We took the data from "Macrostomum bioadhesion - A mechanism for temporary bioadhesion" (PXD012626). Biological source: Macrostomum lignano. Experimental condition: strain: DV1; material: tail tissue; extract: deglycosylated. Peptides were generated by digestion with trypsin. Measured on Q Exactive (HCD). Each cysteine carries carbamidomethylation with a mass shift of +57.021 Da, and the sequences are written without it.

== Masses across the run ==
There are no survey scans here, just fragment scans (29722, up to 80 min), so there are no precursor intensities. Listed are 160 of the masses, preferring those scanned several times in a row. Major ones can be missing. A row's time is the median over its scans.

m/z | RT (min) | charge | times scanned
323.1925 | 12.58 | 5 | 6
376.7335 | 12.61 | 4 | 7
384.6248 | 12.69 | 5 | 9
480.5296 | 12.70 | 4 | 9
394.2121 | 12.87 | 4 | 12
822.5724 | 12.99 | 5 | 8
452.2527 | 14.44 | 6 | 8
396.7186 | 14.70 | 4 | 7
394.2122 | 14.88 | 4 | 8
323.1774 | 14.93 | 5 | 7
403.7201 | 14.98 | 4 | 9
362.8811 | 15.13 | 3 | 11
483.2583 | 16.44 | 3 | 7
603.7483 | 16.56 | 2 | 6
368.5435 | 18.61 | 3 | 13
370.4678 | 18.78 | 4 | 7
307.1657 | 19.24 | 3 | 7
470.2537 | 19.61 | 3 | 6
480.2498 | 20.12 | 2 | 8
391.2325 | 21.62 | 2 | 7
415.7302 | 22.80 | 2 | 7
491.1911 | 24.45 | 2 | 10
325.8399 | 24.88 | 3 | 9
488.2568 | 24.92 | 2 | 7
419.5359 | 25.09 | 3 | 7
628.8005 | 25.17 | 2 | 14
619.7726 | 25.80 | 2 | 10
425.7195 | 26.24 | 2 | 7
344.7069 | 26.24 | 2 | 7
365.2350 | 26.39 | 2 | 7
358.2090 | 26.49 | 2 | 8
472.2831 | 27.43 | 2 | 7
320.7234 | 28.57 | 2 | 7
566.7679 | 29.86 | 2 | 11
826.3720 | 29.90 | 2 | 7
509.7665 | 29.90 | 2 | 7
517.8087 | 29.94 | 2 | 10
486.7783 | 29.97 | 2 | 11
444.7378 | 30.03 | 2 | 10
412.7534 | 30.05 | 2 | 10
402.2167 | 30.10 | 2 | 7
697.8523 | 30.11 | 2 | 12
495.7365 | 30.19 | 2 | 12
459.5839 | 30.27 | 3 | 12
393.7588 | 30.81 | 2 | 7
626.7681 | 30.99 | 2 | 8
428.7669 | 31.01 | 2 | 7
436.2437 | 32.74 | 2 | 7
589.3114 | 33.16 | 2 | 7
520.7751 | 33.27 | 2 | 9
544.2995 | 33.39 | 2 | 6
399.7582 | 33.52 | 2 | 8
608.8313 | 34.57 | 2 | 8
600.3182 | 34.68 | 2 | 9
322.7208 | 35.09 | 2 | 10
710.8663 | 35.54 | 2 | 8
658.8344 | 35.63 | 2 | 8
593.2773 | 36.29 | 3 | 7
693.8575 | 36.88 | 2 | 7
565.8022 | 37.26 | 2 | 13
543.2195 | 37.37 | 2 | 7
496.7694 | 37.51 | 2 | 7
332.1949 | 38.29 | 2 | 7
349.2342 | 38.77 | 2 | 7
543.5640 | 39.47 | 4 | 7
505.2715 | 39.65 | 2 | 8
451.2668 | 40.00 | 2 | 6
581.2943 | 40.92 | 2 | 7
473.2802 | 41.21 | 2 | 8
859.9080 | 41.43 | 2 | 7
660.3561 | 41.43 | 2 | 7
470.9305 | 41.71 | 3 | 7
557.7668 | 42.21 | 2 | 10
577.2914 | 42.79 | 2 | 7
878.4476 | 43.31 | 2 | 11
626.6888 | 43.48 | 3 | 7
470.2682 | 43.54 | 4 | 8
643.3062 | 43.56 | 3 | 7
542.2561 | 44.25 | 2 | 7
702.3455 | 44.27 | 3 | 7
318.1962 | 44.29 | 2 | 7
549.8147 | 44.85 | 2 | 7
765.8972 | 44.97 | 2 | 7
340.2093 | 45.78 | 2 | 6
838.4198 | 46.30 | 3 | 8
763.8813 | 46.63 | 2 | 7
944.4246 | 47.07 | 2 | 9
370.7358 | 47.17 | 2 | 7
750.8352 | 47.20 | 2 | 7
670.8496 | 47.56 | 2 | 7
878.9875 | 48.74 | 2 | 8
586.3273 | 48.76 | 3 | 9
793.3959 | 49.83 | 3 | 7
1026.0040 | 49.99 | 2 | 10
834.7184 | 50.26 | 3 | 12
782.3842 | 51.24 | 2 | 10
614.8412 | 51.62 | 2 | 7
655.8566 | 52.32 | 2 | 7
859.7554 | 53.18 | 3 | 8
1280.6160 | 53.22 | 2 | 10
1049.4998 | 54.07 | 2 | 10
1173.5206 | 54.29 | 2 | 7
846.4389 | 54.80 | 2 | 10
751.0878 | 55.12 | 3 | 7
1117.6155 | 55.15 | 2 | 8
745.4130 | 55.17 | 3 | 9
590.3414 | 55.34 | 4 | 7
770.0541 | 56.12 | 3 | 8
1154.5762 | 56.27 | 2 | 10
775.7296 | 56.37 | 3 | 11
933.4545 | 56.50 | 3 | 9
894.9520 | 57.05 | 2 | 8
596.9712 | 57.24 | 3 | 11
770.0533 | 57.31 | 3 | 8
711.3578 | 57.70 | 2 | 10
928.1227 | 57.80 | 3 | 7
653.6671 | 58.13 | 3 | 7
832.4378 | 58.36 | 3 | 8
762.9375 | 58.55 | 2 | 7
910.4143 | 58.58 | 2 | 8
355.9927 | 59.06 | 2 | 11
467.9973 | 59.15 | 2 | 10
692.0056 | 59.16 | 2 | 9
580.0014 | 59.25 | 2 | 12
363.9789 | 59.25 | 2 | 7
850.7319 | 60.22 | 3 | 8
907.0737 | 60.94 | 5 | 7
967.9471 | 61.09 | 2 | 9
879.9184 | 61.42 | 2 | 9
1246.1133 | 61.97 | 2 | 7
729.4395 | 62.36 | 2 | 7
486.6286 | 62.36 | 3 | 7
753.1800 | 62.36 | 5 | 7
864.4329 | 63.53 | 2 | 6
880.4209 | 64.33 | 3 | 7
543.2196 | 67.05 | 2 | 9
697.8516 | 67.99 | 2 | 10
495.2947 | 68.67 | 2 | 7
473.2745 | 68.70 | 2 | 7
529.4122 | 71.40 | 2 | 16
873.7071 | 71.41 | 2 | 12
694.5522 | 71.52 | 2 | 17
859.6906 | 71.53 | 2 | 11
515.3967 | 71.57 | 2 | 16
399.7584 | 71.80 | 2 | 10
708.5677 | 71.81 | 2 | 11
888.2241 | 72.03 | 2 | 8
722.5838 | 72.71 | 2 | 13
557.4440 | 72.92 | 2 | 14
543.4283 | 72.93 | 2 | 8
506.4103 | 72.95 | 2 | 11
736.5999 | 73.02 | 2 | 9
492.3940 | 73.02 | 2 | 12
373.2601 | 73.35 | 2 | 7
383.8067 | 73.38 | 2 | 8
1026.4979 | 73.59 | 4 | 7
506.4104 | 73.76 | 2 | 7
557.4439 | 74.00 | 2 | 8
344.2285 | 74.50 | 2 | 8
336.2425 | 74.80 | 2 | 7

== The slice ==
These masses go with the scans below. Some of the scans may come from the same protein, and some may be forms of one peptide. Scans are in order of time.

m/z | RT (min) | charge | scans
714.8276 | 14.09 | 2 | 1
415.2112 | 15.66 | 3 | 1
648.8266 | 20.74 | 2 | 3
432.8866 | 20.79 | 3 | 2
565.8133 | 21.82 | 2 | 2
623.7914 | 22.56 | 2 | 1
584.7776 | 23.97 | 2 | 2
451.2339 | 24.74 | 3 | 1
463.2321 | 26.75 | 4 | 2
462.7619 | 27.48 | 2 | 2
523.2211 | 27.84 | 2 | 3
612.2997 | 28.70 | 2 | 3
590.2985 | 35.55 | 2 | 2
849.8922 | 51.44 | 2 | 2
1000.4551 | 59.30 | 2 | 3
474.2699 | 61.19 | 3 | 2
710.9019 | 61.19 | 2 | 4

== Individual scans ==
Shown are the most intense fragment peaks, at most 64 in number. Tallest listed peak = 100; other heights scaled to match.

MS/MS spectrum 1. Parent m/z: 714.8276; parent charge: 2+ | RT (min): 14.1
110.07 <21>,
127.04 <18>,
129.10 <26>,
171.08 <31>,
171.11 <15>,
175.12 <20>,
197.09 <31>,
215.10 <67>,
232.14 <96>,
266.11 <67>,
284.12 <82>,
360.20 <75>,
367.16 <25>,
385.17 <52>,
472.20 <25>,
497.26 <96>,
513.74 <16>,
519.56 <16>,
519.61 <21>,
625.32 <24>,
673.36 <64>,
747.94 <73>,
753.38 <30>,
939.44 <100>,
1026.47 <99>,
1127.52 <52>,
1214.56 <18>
Labelled peaks: 175.12 is y1 | 232.14 is y2 | 360.20 is y3 | 497.26 is y4 | 625.32 is y5 | 753.38 is y6 | 939.44 is y8 | 1026.47 is y9 | 513.74 is y9(2+) | 1127.52 is y10 | 1214.56 is y11 | 215.10 is b2 | 197.09 is b2-H2O | 284.12 is b3-H2O | 385.17 is b4-H2O | 472.20 is b5-H2O | 110.07 is immonium H
Peptide matches:
* [Acetyl]-ATSTSGEQQHQGR, probability 99%

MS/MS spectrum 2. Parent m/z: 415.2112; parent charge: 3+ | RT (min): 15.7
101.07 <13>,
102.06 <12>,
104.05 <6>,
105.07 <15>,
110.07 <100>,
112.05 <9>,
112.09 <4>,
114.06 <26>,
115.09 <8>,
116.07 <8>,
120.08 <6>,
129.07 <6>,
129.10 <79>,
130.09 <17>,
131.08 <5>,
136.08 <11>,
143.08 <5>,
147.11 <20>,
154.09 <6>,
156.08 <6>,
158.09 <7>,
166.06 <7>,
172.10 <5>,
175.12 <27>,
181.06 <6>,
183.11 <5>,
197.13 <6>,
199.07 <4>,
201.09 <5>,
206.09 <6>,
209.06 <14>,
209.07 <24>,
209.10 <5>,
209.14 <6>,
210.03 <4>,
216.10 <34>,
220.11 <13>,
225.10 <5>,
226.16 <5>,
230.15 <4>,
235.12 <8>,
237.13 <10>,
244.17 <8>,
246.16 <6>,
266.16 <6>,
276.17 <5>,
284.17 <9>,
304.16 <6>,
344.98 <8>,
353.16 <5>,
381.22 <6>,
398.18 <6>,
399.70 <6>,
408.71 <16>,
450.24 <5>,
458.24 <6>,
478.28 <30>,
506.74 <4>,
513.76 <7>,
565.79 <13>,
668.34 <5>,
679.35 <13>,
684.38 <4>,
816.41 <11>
Labelled peaks: 147.11 is y1 | 284.17 is y2 | 381.22 is y3 | 478.28 is y4 | 679.35 is y6 | 816.41 is y7 | 408.71 is y7(2+) | 458.24 is y8(2+) | 565.79 is y10(2+) | 114.06 is b1 | 201.09 is b2 | 129.10 is y1-H2O | 130.09 is y1-NH3 | 266.16 is y2-H2O | 399.70 is y7-H2O(2+) | 513.76 is y9-NH3(2+) | 101.07 is immonium Q | 110.07 is immonium H
Peptide matches:
* [Acetyl]-ASQVHSNPPHK, probability 99%

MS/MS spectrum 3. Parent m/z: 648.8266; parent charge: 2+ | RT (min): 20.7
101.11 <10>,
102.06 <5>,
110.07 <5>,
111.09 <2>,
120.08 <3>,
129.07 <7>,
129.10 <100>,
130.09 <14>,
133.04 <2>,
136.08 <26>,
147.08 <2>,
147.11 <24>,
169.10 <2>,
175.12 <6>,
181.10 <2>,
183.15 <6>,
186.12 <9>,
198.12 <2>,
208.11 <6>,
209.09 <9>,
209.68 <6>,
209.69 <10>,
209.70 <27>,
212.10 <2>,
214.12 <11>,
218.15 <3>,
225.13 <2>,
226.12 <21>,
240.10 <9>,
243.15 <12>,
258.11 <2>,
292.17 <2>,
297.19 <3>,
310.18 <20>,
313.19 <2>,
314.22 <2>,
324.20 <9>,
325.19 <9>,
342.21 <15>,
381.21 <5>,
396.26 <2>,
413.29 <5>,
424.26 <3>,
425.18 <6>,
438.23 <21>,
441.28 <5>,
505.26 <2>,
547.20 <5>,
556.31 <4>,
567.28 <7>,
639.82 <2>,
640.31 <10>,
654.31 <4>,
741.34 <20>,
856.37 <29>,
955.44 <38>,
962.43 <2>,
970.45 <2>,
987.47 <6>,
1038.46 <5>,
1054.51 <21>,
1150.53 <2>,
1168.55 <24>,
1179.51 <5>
Labelled peaks: 147.11 is y1 | 310.18 is y2 | 381.21 is y3 | 438.23 is y4 | 567.28 is y5 | 654.31 is y6 | 741.34 is y7 | 856.37 is y8 | 955.44 is y9 | 1054.51 is y10 | 1168.55 is y11 | 243.15 is b2 | 342.21 is b3 | 441.28 is b4 | 556.31 is b5 | 987.47 is b10 | 1150.53 is b11 | 129.10 is y1-H2O | 130.09 is y1-NH3 | 292.17 is y2-H2O | 225.13 is b2-H2O | 226.12 is b2-NH3 | 324.20 is b3-H2O | 325.19 is b3-NH3 | 424.26 is b4-NH3 | 970.45 is b10-NH3 | 101.11 is a1 | 314.22 is a3 | 413.29 is a4 | 639.82 is precursor-H2O(2+) | 640.31 is precursor-NH3(2+) | 129.07 is internal-GA | 186.12 is internal-NV-CO | 214.12 is internal-NV | 240.10 is internal-EGA-H2O | 258.11 is internal-EGA | 313.19 is internal-NVV | 102.06 is immonium E | 136.08 is immonium Y
Peptide matches:
* KNVVDSSEGAYK, probability 99%

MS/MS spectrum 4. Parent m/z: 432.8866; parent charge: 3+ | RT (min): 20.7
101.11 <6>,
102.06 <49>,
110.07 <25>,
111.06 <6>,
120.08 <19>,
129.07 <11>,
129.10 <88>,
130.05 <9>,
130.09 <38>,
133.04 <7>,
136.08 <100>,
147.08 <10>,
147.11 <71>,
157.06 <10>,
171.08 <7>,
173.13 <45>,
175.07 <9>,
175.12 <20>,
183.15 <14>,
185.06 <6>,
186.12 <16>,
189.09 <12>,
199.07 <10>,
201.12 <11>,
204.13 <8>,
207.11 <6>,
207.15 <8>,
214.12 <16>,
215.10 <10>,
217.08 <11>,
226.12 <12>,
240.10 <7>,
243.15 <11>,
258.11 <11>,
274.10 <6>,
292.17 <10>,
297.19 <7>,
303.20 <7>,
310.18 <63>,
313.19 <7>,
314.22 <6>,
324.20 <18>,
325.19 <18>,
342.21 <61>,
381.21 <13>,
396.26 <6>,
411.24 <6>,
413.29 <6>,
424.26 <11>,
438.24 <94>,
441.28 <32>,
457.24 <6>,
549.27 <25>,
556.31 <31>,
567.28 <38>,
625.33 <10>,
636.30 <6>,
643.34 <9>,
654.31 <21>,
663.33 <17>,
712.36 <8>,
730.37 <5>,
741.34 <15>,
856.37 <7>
The same neutral mass as scan 3, at another charge and at about the same time. Recurring here: scan 3's y1, y2, y3, y4, y5, y6, y7 and y8.
Labelled peaks: 147.11 is y1 | 310.18 is y2 | 381.21 is y3 | 438.24 is y4 | 567.28 is y5 | 654.31 is y6 | 741.34 is y7 | 856.37 is y8 | 243.15 is b2 | 342.21 is b3 | 441.28 is b4 | 556.31 is b5 | 643.34 is b6 | 730.37 is b7 | 129.10 is y1-H2O | 130.09 is y1-NH3 | 292.17 is y2-H2O | 147.08 is y2-NH3(2+) | 549.27 is y5-H2O | 636.30 is y6-H2O | 226.12 is b2-NH3 | 324.20 is b3-H2O | 325.19 is b3-NH3 | 424.26 is b4-NH3 | 625.33 is b6-H2O | 712.36 is b7-H2O | 101.11 is a1 | 314.22 is a3 | 413.29 is a4 | 129.07 is internal-GA | 157.06 is internal-SS-H2O | 175.07 is internal-SS | 186.12 is internal-NV-CO | 189.09 is internal-SE-CO | 199.07 is internal-SE-H2O | 214.12 is internal-NV | 215.10 is internal-VD | 217.08 is internal-SE | 240.10 is internal-EGA-H2O | 258.11 is internal-EGA | 274.10 is internal-SEG | 313.19 is internal-NVV | 102.06 is immonium E | 136.08 is immonium Y
Peptide matches:
* KNVVDSSEGAYK, probability 99%

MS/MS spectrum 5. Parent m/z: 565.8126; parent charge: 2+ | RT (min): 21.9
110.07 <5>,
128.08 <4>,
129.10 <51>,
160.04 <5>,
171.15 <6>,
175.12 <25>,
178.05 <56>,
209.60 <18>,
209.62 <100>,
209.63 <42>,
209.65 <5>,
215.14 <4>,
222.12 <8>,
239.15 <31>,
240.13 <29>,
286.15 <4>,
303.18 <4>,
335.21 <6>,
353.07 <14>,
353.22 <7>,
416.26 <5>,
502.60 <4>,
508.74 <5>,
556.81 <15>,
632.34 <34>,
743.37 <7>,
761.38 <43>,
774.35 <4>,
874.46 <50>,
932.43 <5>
Labelled peaks: 175.12 is y1 | 303.18 is y2 | 416.26 is y3 | 632.34 is y5 | 761.38 is y6 | 874.46 is y7 | 286.15 is y2-NH3 | 743.37 is y6-H2O | 239.15 is b2-H2O | 240.13 is b2-NH3 | 353.22 is b3-NH3 | 556.81 is precursor-H2O(2+)
Peptide matches:
* QKIESELQR, probability 99%

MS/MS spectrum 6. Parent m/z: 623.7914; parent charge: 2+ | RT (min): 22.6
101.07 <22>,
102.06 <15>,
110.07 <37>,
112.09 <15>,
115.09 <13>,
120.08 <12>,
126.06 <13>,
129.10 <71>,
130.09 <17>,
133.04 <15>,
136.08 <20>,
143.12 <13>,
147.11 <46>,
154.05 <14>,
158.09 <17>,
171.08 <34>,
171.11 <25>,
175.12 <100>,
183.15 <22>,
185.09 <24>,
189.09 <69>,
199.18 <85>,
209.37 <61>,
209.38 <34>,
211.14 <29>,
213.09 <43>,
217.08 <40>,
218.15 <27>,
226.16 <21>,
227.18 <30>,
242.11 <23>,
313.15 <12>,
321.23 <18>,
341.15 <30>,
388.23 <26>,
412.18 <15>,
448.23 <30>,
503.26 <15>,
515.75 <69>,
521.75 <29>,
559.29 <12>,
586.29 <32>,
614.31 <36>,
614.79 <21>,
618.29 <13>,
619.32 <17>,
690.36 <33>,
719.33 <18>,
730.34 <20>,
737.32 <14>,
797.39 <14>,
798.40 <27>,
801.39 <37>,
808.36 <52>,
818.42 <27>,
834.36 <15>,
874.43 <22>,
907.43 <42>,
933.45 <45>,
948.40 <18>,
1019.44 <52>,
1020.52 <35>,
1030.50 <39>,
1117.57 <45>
Labelled peaks: 147.11 is y1 | 218.15 is y2 | 619.32 is y5 | 690.36 is y6 | 818.42 is y7 | 933.45 is y8 | 1030.50 is y9 | 515.75 is y9(2+) | 217.08 is b2 | 129.10 is y1-H2O | 130.09 is y1-NH3 | 801.39 is y7-NH3 | 189.09 is a2 | 341.15 is internal-PDQ | 412.18 is internal-PDQA | 101.07 is immonium Q | 102.06 is immonium E | 133.04 is immonium C(cam)
Peptide matches:
* SEPDQACQLAK, probability 99%

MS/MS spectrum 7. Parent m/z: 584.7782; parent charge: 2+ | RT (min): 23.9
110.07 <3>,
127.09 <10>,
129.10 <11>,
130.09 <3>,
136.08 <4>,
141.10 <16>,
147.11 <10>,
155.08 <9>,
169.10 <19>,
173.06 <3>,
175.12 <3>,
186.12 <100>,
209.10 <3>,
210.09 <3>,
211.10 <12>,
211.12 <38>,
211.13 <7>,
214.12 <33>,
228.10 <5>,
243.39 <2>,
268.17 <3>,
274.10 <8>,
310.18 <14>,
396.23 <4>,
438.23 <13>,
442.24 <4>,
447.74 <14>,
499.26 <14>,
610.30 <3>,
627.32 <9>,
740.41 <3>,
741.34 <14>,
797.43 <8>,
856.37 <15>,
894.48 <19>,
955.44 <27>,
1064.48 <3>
Against scan 4, this peptide measures about 128.10 Da lighter. Shared peaks include scan 4's y1, y2, y4, y7 and y8. Shifted by that mass: that scan's b3 to 214.12 (b2 here).
Labelled peaks: 147.11 is y1 | 310.18 is y2 | 438.23 is y4 | 741.34 is y7 | 856.37 is y8 | 955.44 is y9 | 214.12 is b2 | 129.10 is y1-H2O | 130.09 is y1-NH3 | 186.12 is a2 | 274.10 is internal-SEG | 136.08 is immonium Y
Peptide matches:
* NVVDSSEGAYK, probability 99%

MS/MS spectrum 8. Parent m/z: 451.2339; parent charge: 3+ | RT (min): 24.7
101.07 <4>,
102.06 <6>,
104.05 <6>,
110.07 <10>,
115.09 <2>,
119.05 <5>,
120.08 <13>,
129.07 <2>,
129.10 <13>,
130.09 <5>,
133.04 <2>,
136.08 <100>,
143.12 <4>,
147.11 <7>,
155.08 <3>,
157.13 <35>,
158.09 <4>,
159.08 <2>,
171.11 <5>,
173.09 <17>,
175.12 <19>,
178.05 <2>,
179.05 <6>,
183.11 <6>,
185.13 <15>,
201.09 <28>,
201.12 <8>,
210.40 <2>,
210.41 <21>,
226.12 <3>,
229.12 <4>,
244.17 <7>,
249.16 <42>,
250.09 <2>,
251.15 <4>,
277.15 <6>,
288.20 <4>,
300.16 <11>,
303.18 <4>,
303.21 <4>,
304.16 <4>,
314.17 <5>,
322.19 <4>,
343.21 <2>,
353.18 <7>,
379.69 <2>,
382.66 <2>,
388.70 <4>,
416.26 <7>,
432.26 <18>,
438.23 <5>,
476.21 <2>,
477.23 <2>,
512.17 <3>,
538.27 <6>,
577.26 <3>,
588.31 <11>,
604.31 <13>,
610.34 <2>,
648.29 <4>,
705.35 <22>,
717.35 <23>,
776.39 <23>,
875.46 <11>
Labelled peaks: 147.11 is y1 | 303.21 is y2 | 432.26 is y3 | 604.31 is y5 | 705.35 is y6 | 353.18 is y6(2+) | 776.39 is y7 | 388.70 is y7(2+) | 875.46 is y8 | 438.23 is y8(2+) | 538.27 is y10(2+) | 277.15 is b2 | 477.23 is b4 | 129.10 is y1-H2O | 130.09 is y1-NH3 | 379.69 is y7-H2O(2+) | 249.16 is a2 | 143.12 is internal-VA-CO | 155.08 is internal-AT-H2O | 157.13 is internal-LA-CO | 159.08 is internal-TG | 171.11 is internal-VA | 173.09 is internal-AT | 185.13 is internal-LA | 201.09 is internal-AE | 201.12 is internal-EV-CO | 229.12 is internal-EV | 300.16 is internal-AEV | 314.17 is internal-LAE | 102.06 is immonium E | 136.08 is immonium Y
Peptide matches:
* YLAEVATGDERK, probability 99%

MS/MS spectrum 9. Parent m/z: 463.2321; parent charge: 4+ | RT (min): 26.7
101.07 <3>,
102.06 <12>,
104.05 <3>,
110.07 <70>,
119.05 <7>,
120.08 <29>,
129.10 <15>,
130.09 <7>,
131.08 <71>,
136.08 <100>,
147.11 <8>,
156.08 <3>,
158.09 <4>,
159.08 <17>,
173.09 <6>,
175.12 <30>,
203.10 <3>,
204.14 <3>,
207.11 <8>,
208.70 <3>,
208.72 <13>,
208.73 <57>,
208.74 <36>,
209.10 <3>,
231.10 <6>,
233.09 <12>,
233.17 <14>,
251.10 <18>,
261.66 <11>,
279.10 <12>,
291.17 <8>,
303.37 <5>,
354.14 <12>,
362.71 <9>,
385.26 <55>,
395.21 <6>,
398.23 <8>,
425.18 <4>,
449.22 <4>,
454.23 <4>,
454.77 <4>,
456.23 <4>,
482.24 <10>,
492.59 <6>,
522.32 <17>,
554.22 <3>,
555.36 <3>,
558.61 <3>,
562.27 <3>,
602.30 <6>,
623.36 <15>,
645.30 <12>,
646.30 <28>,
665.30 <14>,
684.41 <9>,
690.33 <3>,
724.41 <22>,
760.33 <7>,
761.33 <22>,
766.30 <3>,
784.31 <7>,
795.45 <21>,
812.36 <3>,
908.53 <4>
Labelled peaks: 175.12 is y1 | 385.26 is y3 | 522.32 is y4 | 261.66 is y4(2+) | 623.36 is y5 | 724.41 is y6 | 362.71 is y6(2+) | 795.45 is y7 | 398.23 is y7(2+) | 908.53 is y8 | 454.77 is y8(2+) | 492.59 is y13(3+) | 159.08 is b2 | 158.09 is y1-NH3 | 131.08 is a2 | 354.14 is internal-TDH | 425.18 is internal-ATDH | 102.06 is immonium E | 110.07 is immonium H
Peptide matches:
* SATDHAETELATTHPIR, probability 99%

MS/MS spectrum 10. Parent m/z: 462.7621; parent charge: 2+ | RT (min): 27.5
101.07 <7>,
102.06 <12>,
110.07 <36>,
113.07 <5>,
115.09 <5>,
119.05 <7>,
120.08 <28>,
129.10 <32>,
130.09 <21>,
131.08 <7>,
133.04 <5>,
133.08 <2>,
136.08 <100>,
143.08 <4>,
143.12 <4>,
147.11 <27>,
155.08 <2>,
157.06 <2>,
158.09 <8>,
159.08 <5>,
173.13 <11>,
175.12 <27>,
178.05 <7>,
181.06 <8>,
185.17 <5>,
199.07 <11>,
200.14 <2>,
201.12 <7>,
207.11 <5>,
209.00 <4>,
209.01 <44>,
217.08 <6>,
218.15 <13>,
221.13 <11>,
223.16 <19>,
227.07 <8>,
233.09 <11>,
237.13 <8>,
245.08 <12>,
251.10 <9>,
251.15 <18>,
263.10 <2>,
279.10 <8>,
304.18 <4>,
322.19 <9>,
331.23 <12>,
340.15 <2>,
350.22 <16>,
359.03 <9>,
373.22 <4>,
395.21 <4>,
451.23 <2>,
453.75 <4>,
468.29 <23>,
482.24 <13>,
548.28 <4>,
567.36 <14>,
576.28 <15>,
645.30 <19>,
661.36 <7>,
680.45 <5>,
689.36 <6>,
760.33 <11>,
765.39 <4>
Labelled peaks: 147.11 is y1 | 218.15 is y2 | 331.23 is y3 | 468.29 is y4 | 567.36 is y5 | 680.45 is y6 | 245.08 is b2 | 129.10 is y1-H2O | 130.09 is y1-NH3 | 200.14 is y2-H2O | 201.12 is y2-NH3 | 227.07 is b2-H2O | 340.15 is b3-H2O | 576.28 is b5-H2O | 689.36 is b6-H2O | 102.06 is a1 | 217.08 is a2 | 453.75 is precursor-H2O(2+) | 322.19 is internal-HIA | 350.22 is internal-LVH | 110.07 is immonium H
Peptide matches:
* EDLVHIAK, probability 99%

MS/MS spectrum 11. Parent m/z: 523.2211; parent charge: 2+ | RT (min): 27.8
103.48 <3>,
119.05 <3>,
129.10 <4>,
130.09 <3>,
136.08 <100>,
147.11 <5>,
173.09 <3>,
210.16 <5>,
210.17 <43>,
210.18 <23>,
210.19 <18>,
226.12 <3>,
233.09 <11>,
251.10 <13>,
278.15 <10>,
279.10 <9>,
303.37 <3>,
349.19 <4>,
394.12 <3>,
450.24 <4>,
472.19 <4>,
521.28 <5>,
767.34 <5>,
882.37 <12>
Labelled peaks: 147.11 is y1 | 278.15 is y2 | 349.19 is y3 | 450.24 is y4 | 521.28 is y5 | 767.34 is y7 | 882.37 is y8 | 279.10 is b2 | 394.12 is b3 | 129.10 is y1-H2O | 130.09 is y1-NH3 | 251.10 is a2 | 173.09 is internal-AT | 136.08 is immonium Y
Peptide matches:
* YDDMATAMK, probability 99%

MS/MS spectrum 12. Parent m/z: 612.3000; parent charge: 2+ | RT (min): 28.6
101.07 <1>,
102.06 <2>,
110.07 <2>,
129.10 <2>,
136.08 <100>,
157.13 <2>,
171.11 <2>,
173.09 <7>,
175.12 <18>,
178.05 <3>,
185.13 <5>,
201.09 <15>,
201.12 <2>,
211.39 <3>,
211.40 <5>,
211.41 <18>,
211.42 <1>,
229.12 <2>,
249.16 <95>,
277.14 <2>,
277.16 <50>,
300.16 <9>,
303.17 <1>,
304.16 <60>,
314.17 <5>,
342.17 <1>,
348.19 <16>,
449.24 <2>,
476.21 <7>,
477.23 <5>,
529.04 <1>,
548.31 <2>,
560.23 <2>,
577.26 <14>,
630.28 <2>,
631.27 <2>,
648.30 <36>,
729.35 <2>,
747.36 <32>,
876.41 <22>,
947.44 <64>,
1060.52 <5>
Compared with scan 8, the neutral mass is about 128.09 Da lighter. Recurring here: scan 8's b2 and b4. Moved by the same mass: scan 8's y2 to 175.12 (y1 here), y3 to 304.16 (y2 here), y5 to 476.21 (y4 here), y6 to 577.26 (y5 here), y7 to 648.30 (y6 here).
Labelled peaks: 175.12 is y1 | 304.16 is y2 | 476.21 is y4 | 577.26 is y5 | 648.30 is y6 | 747.36 is y7 | 876.41 is y8 | 947.44 is y9 | 1060.52 is y10 | 277.16 is b2 | 348.19 is b3 | 477.23 is b4 | 560.23 is y5-NH3 | 630.28 is y6-H2O | 631.27 is y6-NH3 | 729.35 is y7-H2O | 249.16 is a2 | 449.24 is a4 | 157.13 is internal-LA-CO | 171.11 is internal-VA | 173.09 is internal-AT | 185.13 is internal-LA | 201.09 is internal-AE | 201.12 is internal-EV-CO | 229.12 is internal-EV | 300.16 is internal-AEV | 314.17 is internal-LAE | 102.06 is immonium E | 136.08 is immonium Y
Peptide matches:
* YLAEVATGDER, probability 99%

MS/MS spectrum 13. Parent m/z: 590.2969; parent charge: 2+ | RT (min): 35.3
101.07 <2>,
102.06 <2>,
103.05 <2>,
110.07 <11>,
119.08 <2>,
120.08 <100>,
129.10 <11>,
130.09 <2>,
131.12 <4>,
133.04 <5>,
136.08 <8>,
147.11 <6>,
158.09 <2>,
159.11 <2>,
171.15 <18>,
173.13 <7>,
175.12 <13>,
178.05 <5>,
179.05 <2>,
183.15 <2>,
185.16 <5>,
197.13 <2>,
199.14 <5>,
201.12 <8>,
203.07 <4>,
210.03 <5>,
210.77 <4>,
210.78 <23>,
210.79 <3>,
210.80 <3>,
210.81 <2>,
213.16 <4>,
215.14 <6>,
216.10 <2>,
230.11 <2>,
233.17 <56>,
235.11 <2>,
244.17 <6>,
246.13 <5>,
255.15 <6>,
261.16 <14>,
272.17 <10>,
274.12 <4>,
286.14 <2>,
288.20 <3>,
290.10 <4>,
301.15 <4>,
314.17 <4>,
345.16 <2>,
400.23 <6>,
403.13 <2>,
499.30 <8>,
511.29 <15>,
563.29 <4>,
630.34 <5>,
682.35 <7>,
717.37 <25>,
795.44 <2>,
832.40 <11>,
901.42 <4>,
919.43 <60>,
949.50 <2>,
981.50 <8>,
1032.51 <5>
Labelled peaks: 175.12 is y1 | 272.17 is y2 | 400.23 is y3 | 499.30 is y4 | 630.34 is y5 | 717.37 is y6 | 832.40 is y7 | 919.43 is y8 | 1032.51 is y9 | 261.16 is b2 | 158.09 is y1-NH3 | 255.15 is y2-NH3 | 901.42 is y8-H2O | 233.17 is a2 | 173.13 is internal-LS-CO | 201.12 is internal-LS | 203.07 is internal-SD | 290.10 is internal-SDS | 101.07 is immonium Q | 120.08 is immonium F
Peptide matches:
* FLSDSMVQPR, probability 99%

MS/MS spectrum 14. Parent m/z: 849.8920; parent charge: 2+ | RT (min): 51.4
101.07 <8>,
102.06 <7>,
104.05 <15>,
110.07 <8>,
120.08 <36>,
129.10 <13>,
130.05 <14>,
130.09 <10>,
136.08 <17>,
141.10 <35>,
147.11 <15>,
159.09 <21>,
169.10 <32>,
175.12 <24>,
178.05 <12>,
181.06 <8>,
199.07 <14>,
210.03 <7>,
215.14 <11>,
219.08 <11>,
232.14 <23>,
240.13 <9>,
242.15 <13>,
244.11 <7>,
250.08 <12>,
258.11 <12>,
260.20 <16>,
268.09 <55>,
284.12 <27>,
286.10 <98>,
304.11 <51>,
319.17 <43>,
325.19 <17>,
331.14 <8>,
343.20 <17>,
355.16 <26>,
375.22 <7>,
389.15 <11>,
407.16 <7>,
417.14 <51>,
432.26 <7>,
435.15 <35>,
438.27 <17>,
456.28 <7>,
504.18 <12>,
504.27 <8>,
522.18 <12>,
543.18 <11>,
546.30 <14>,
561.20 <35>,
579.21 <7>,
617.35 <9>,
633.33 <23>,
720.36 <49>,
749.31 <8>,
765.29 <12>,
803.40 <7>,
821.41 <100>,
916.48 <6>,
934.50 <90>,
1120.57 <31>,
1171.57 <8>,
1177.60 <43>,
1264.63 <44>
Labelled peaks: 175.12 is y1 | 232.14 is y2 | 319.17 is y3 | 432.26 is y4 | 546.30 is y5 | 633.33 is y6 | 720.36 is y7 | 821.41 is y8 | 934.50 is y9 | 1120.57 is y10 | 1177.60 is y11 | 1264.63 is y12 | 130.05 is b1 | 304.11 is b3 | 435.15 is b4 | 522.18 is b5 | 579.21 is b6 | 765.29 is b7 | 803.40 is y8-H2O | 916.48 is y9-H2O | 199.07 is b2-H2O | 286.10 is b3-H2O | 417.14 is b4-H2O | 504.18 is b5-H2O | 561.20 is b6-H2O | 102.06 is a1 | 407.16 is a4 | 215.14 is internal-LT | 219.08 is internal-SM | 244.11 is internal-GW | 331.14 is internal-SGW | 104.05 is immonium M | 159.09 is immonium W
Peptide matches:
* [Acetyl]-SSSMSGWLTSSNISGR, probability 99%

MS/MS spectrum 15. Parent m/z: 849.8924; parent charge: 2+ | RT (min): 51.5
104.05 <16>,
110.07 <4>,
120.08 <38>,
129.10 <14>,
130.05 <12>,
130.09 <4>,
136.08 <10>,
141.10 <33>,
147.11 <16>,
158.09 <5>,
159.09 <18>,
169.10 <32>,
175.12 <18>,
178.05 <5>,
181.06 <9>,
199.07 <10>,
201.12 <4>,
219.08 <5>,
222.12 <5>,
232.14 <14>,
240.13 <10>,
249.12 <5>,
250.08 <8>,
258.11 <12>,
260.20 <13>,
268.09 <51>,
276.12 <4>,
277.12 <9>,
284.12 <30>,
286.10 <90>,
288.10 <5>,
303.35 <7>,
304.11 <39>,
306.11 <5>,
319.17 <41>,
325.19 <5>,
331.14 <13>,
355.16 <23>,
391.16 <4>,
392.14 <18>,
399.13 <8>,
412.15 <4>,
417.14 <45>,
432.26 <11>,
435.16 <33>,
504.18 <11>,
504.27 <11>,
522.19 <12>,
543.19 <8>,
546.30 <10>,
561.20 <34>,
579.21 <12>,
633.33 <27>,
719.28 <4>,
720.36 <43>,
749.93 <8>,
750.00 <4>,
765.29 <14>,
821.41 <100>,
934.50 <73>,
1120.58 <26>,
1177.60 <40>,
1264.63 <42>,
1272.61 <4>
The same precursor as scan 14 and at about the same time. Recurring here: scan 14's y5, y6, y7, y8, y9, y10, y11 and y12.
Labelled peaks: 175.12 is y1 | 232.14 is y2 | 319.17 is y3 | 432.26 is y4 | 546.30 is y5 | 633.33 is y6 | 720.36 is y7 | 821.41 is y8 | 934.50 is y9 | 1120.58 is y10 | 1177.60 is y11 | 1264.63 is y12 | 130.05 is b1 | 304.11 is b3 | 435.16 is b4 | 522.19 is b5 | 579.21 is b6 | 765.29 is b7 | 158.09 is y1-NH3 | 199.07 is b2-H2O | 286.10 is b3-H2O | 417.14 is b4-H2O | 504.18 is b5-H2O | 561.20 is b6-H2O | 276.12 is a3 | 201.12 is internal-IS | 219.08 is internal-SM | 288.10 is internal-SSM-H2O | 306.11 is internal-SSM | 331.14 is internal-SGW | 104.05 is immonium M | 159.09 is immonium W
Peptide matches:
* [Acetyl]-SSSMSGWLTSSNISGR, probability 99%

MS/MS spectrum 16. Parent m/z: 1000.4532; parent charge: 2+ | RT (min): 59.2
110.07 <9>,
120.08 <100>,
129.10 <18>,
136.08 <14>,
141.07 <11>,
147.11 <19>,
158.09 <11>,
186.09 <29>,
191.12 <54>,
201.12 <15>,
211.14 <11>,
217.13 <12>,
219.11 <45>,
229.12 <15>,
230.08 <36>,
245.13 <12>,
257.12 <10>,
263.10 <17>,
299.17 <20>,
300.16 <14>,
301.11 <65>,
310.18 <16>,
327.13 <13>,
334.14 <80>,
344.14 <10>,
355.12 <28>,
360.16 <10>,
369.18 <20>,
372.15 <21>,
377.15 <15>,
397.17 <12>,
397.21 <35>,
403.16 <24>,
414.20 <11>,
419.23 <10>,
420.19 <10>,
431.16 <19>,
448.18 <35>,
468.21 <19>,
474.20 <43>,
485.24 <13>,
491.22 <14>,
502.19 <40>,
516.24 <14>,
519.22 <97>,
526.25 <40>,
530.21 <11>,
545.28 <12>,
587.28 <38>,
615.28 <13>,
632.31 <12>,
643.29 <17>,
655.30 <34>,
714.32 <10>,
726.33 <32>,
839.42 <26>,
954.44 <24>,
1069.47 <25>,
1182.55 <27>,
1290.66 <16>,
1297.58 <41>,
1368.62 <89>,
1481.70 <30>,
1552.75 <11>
Labelled peaks: 147.11 is y1 | 310.18 is y2 | 397.21 is y3 | 526.25 is y4 | 655.30 is y5 | 726.33 is y6 | 839.42 is y7 | 954.44 is y8 | 1069.47 is y9 | 1182.55 is y10 | 1297.58 is y11 | 1368.62 is y12 | 1481.70 is y13 | 1552.75 is y14 | 219.11 is b2 | 334.14 is b3 | 448.18 is b4 | 519.22 is b5 | 632.31 is b6 | 129.10 is y1-H2O | 431.16 is b4-NH3 | 502.19 is b5-NH3 | 615.28 is b6-NH3 | 191.12 is a2 | 420.19 is a4 | 491.22 is a5 | 158.09 is internal-NA-CO | 186.09 is internal-NA | 201.12 is internal-DL-CO | 229.12 is internal-DL | 230.08 is internal-DN | 263.10 is internal-FD | 299.17 is internal-NAI | 300.16 is internal-IAD | 301.11 is internal-DNA | 344.14 is internal-DLD | 377.15 is internal-FDN | 414.20 is internal-DNAI | 120.08 is immonium F | 136.08 is immonium Y
Peptide matches:
* AFDNAIADLDDLAEESYK, probability 90%

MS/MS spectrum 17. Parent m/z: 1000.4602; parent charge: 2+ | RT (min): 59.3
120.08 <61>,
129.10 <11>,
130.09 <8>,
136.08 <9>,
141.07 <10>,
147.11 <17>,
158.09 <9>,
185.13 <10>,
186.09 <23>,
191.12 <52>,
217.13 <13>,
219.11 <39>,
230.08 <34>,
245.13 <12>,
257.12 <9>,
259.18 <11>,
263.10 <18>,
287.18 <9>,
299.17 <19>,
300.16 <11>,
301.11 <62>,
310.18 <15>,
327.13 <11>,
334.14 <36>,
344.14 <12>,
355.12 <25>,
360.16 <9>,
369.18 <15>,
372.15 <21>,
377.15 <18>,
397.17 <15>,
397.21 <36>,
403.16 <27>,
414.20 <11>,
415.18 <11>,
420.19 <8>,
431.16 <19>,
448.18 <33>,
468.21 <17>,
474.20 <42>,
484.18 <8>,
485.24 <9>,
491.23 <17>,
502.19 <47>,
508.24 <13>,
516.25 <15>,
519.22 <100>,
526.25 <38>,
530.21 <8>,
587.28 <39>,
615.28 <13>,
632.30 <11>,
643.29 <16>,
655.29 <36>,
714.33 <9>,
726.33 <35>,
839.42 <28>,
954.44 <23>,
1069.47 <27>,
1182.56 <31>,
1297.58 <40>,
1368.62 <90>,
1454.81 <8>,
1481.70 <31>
The same precursor as scan 16 and at about the same time. The peaks in common include that scan's y6, y7, y8, y9, y10, y11, y12 and y13.
Labelled peaks: 147.11 is y1 | 310.18 is y2 | 397.21 is y3 | 526.25 is y4 | 655.29 is y5 | 726.33 is y6 | 839.42 is y7 | 954.44 is y8 | 1069.47 is y9 | 1182.56 is y10 | 1297.58 is y11 | 1368.62 is y12 | 1481.70 is y13 | 219.11 is b2 | 334.14 is b3 | 448.18 is b4 | 519.22 is b5 | 632.30 is b6 | 129.10 is y1-H2O | 130.09 is y1-NH3 | 508.24 is y4-H2O | 431.16 is b4-NH3 | 502.19 is b5-NH3 | 615.28 is b6-NH3 | 191.12 is a2 | 420.19 is a4 | 491.23 is a5 | 158.09 is internal-NA-CO | 185.13 is internal-AI | 186.09 is internal-NA | 230.08 is internal-DN | 263.10 is internal-FD | 299.17 is internal-NAI | 300.16 is internal-IAD | 301.11 is internal-DNA | 344.14 is internal-DLD | 377.15 is internal-FDN | 414.20 is internal-DNAI | 415.18 is internal-ADLD | 120.08 is immonium F | 136.08 is immonium Y
Peptide matches:
* AFDNAIADLDDLAEESYK, probability 99%

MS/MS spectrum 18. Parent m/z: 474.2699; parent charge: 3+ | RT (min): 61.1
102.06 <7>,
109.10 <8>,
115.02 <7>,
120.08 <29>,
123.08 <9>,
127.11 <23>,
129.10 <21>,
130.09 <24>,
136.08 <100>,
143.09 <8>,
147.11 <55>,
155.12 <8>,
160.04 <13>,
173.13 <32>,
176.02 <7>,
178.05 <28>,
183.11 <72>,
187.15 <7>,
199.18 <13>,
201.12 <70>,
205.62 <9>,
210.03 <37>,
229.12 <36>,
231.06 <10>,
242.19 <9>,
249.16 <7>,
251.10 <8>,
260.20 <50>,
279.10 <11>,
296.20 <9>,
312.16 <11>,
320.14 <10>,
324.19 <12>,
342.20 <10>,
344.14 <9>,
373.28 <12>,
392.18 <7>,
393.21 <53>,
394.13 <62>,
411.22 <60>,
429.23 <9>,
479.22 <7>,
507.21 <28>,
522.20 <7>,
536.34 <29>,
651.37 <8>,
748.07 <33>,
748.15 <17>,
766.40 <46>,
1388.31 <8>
Labelled peaks: 147.11 is y1 | 260.20 is y2 | 373.28 is y3 | 187.15 is y3(2+) | 536.34 is y4 | 651.37 is y5 | 766.40 is y6 | 229.12 is b2 | 342.20 is b3 | 429.23 is b4 | 129.10 is y1-H2O | 130.09 is y1-NH3 | 242.19 is y2-H2O | 324.19 is b3-H2O | 411.22 is b4-H2O | 102.06 is a1 | 201.12 is a2 | 231.06 is internal-DD | 251.10 is internal-DY-CO | 279.10 is internal-DY | 344.14 is internal-LDD | 392.18 is internal-DYL | 394.13 is internal-DDY | 507.21 is internal-LDDY | 136.08 is immonium Y
Peptide matches:
* EVLSLLDDYLIK, probability 99%

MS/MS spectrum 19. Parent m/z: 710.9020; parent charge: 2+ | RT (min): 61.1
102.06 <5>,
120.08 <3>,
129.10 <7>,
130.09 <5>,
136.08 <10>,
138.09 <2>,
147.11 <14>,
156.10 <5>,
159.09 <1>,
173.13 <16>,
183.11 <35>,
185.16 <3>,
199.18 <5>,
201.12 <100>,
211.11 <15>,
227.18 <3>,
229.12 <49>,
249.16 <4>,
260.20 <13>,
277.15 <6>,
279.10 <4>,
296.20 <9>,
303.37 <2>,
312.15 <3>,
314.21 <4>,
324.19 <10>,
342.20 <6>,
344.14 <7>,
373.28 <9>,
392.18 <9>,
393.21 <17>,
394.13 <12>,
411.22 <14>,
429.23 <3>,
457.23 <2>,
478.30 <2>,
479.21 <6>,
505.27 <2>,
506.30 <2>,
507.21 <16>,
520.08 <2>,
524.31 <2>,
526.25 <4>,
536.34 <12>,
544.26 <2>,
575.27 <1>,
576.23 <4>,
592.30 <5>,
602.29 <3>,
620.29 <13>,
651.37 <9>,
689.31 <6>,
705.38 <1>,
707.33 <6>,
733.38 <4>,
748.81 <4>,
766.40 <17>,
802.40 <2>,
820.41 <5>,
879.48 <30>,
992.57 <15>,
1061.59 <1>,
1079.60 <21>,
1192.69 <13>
The same neutral mass as scan 18, at another charge and at about the same time. Shared peaks include that scan's b3, b4, y1, y2, y3, y4, y5 and y6.
Labelled peaks: 147.11 is y1 | 260.20 is y2 | 373.28 is y3 | 536.34 is y4 | 651.37 is y5 | 766.40 is y6 | 879.48 is y7 | 992.57 is y8 | 1079.60 is y9 | 1192.69 is y10 | 229.12 is b2 | 342.20 is b3 | 429.23 is b4 | 129.10 is y1-H2O | 130.09 is y1-NH3 | 1061.59 is y9-H2O | 211.11 is b2-H2O | 324.19 is b3-H2O | 411.22 is b4-H2O | 524.31 is b5-H2O | 102.06 is a1 | 201.12 is a2 | 314.21 is a3 | 199.18 is internal-LL-CO | 227.18 is internal-LL | 249.16 is internal-YL-CO | 277.15 is internal-YL | 279.10 is internal-DY | 344.14 is internal-LDD | 392.18 is internal-DYL | 394.13 is internal-DDY | 457.23 is internal-LLDD | 505.27 is internal-DYLI | 507.21 is internal-LDDY | 136.08 is immonium Y
Peptide matches:
* EVLSLLDDYLIK, probability 99%

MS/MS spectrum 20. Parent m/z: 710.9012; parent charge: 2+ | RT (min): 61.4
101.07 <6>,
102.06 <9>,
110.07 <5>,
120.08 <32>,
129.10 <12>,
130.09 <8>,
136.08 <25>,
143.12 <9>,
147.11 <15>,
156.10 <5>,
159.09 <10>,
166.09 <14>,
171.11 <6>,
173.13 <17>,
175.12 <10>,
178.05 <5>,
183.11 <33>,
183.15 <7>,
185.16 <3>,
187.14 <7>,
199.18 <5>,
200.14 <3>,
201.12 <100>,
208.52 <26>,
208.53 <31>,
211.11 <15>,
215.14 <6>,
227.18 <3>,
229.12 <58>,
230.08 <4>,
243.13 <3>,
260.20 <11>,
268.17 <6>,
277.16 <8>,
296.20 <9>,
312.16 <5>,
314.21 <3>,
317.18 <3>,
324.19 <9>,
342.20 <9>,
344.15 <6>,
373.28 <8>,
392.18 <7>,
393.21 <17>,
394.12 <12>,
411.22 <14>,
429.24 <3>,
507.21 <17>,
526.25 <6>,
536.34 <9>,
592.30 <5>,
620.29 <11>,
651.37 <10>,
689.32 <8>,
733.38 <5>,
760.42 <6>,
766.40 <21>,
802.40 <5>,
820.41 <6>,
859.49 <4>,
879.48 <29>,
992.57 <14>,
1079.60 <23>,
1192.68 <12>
Same neutral mass as scan 18, in a different charge state and at about the same time. Recurring here: scan 18's b3, b4, y1, y2, y3, y4, y5 and y6.
Labelled peaks: 147.11 is y1 | 260.20 is y2 | 373.28 is y3 | 536.34 is y4 | 651.37 is y5 | 766.40 is y6 | 879.48 is y7 | 992.57 is y8 | 1079.60 is y9 | 1192.68 is y10 | 229.12 is b2 | 342.20 is b3 | 429.24 is b4 | 129.10 is y1-H2O | 130.09 is y1-NH3 | 211.11 is b2-H2O | 324.19 is b3-H2O | 411.22 is b4-H2O | 102.06 is a1 | 201.12 is a2 | 314.21 is a3 | 199.18 is internal-LL-CO | 227.18 is internal-LL | 277.16 is internal-YL | 344.15 is internal-LDD | 392.18 is internal-DYL | 394.12 is internal-DDY | 507.21 is internal-LDDY | 136.08 is immonium Y
Peptide matches:
* EVLSLLDDYLIK, probability 99%

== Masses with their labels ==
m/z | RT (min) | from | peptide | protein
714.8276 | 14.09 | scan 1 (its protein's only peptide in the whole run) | [Acetyl]-ATSTSGEQQHQGR | Uncharacterized protein (A0A267G8E5) (rests on one peptide)
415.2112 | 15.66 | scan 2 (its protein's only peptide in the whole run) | [Acetyl]-ASQVHSNPPHK | Uncharacterized protein (A0A267G6B5) (rests on one peptide)
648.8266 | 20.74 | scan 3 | KNVVDSSEGAYK | 14_3_3 domain-containing protein (A0A1I8IT57)
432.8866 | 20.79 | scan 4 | KNVVDSSEGAYK | 14_3_3 domain-containing protein (A0A1I8IT57)
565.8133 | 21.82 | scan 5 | QKIESELQR | 14_3_3 domain-containing protein (A0A1I8IT57)
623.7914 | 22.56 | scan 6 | SEPDQACQLAK | 14_3_3 domain-containing protein (A0A1I8IT57)
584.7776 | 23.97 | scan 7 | NVVDSSEGAYK | 14_3_3 domain-containing protein (A0A1I8IT57)
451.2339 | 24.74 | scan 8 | YLAEVATGDERK | 14_3_3 domain-containing protein (A0A1I8IT57)
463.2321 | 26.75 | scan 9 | SATDHAETELATTHPIR | 14_3_3 domain-containing protein (A0A1I8IT57)
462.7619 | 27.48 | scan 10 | EDLVHIAK | 14_3_3 domain-containing protein (A0A1I8IT57)
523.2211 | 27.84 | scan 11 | YDDMATAMK | 14_3_3 domain-containing protein (A0A1I8IT57)
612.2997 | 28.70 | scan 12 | YLAEVATGDER | 14_3_3 domain-containing protein (A0A1I8IT57)
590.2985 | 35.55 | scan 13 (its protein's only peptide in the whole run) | FLSDSMVQPR | Palmitoyl-protein thioesterase 1 (A0A267DQY9) (rests on one peptide)
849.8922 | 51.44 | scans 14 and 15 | [Acetyl]-SSSMSGWLTSSNISGR | 14_3_3 domain-containing protein (A0A1I8IT57)
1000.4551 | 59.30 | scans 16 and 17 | AFDNAIADLDDLAEESYK | 14_3_3 domain-containing protein (A0A1I8IT57)
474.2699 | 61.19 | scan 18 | EVLSLLDDYLIK | 14_3_3 domain-containing protein (A0A1I8IT57)
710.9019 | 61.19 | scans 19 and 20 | EVLSLLDDYLIK | 14_3_3 domain-containing protein (A0A1I8IT57)

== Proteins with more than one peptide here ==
- Scans 3, 4, 5, 6, 7, 8, 9, 10, 11, 12, 14, 15, 16, 17, 18, 19 and 20: 12 peptides of 14_3_3 domain-containing protein (A0A1I8IT57). These scans cover residues 2-25, 33-41, 98-106, 110-121, 142-181, 209-226 and 325-335 of its 367 residues.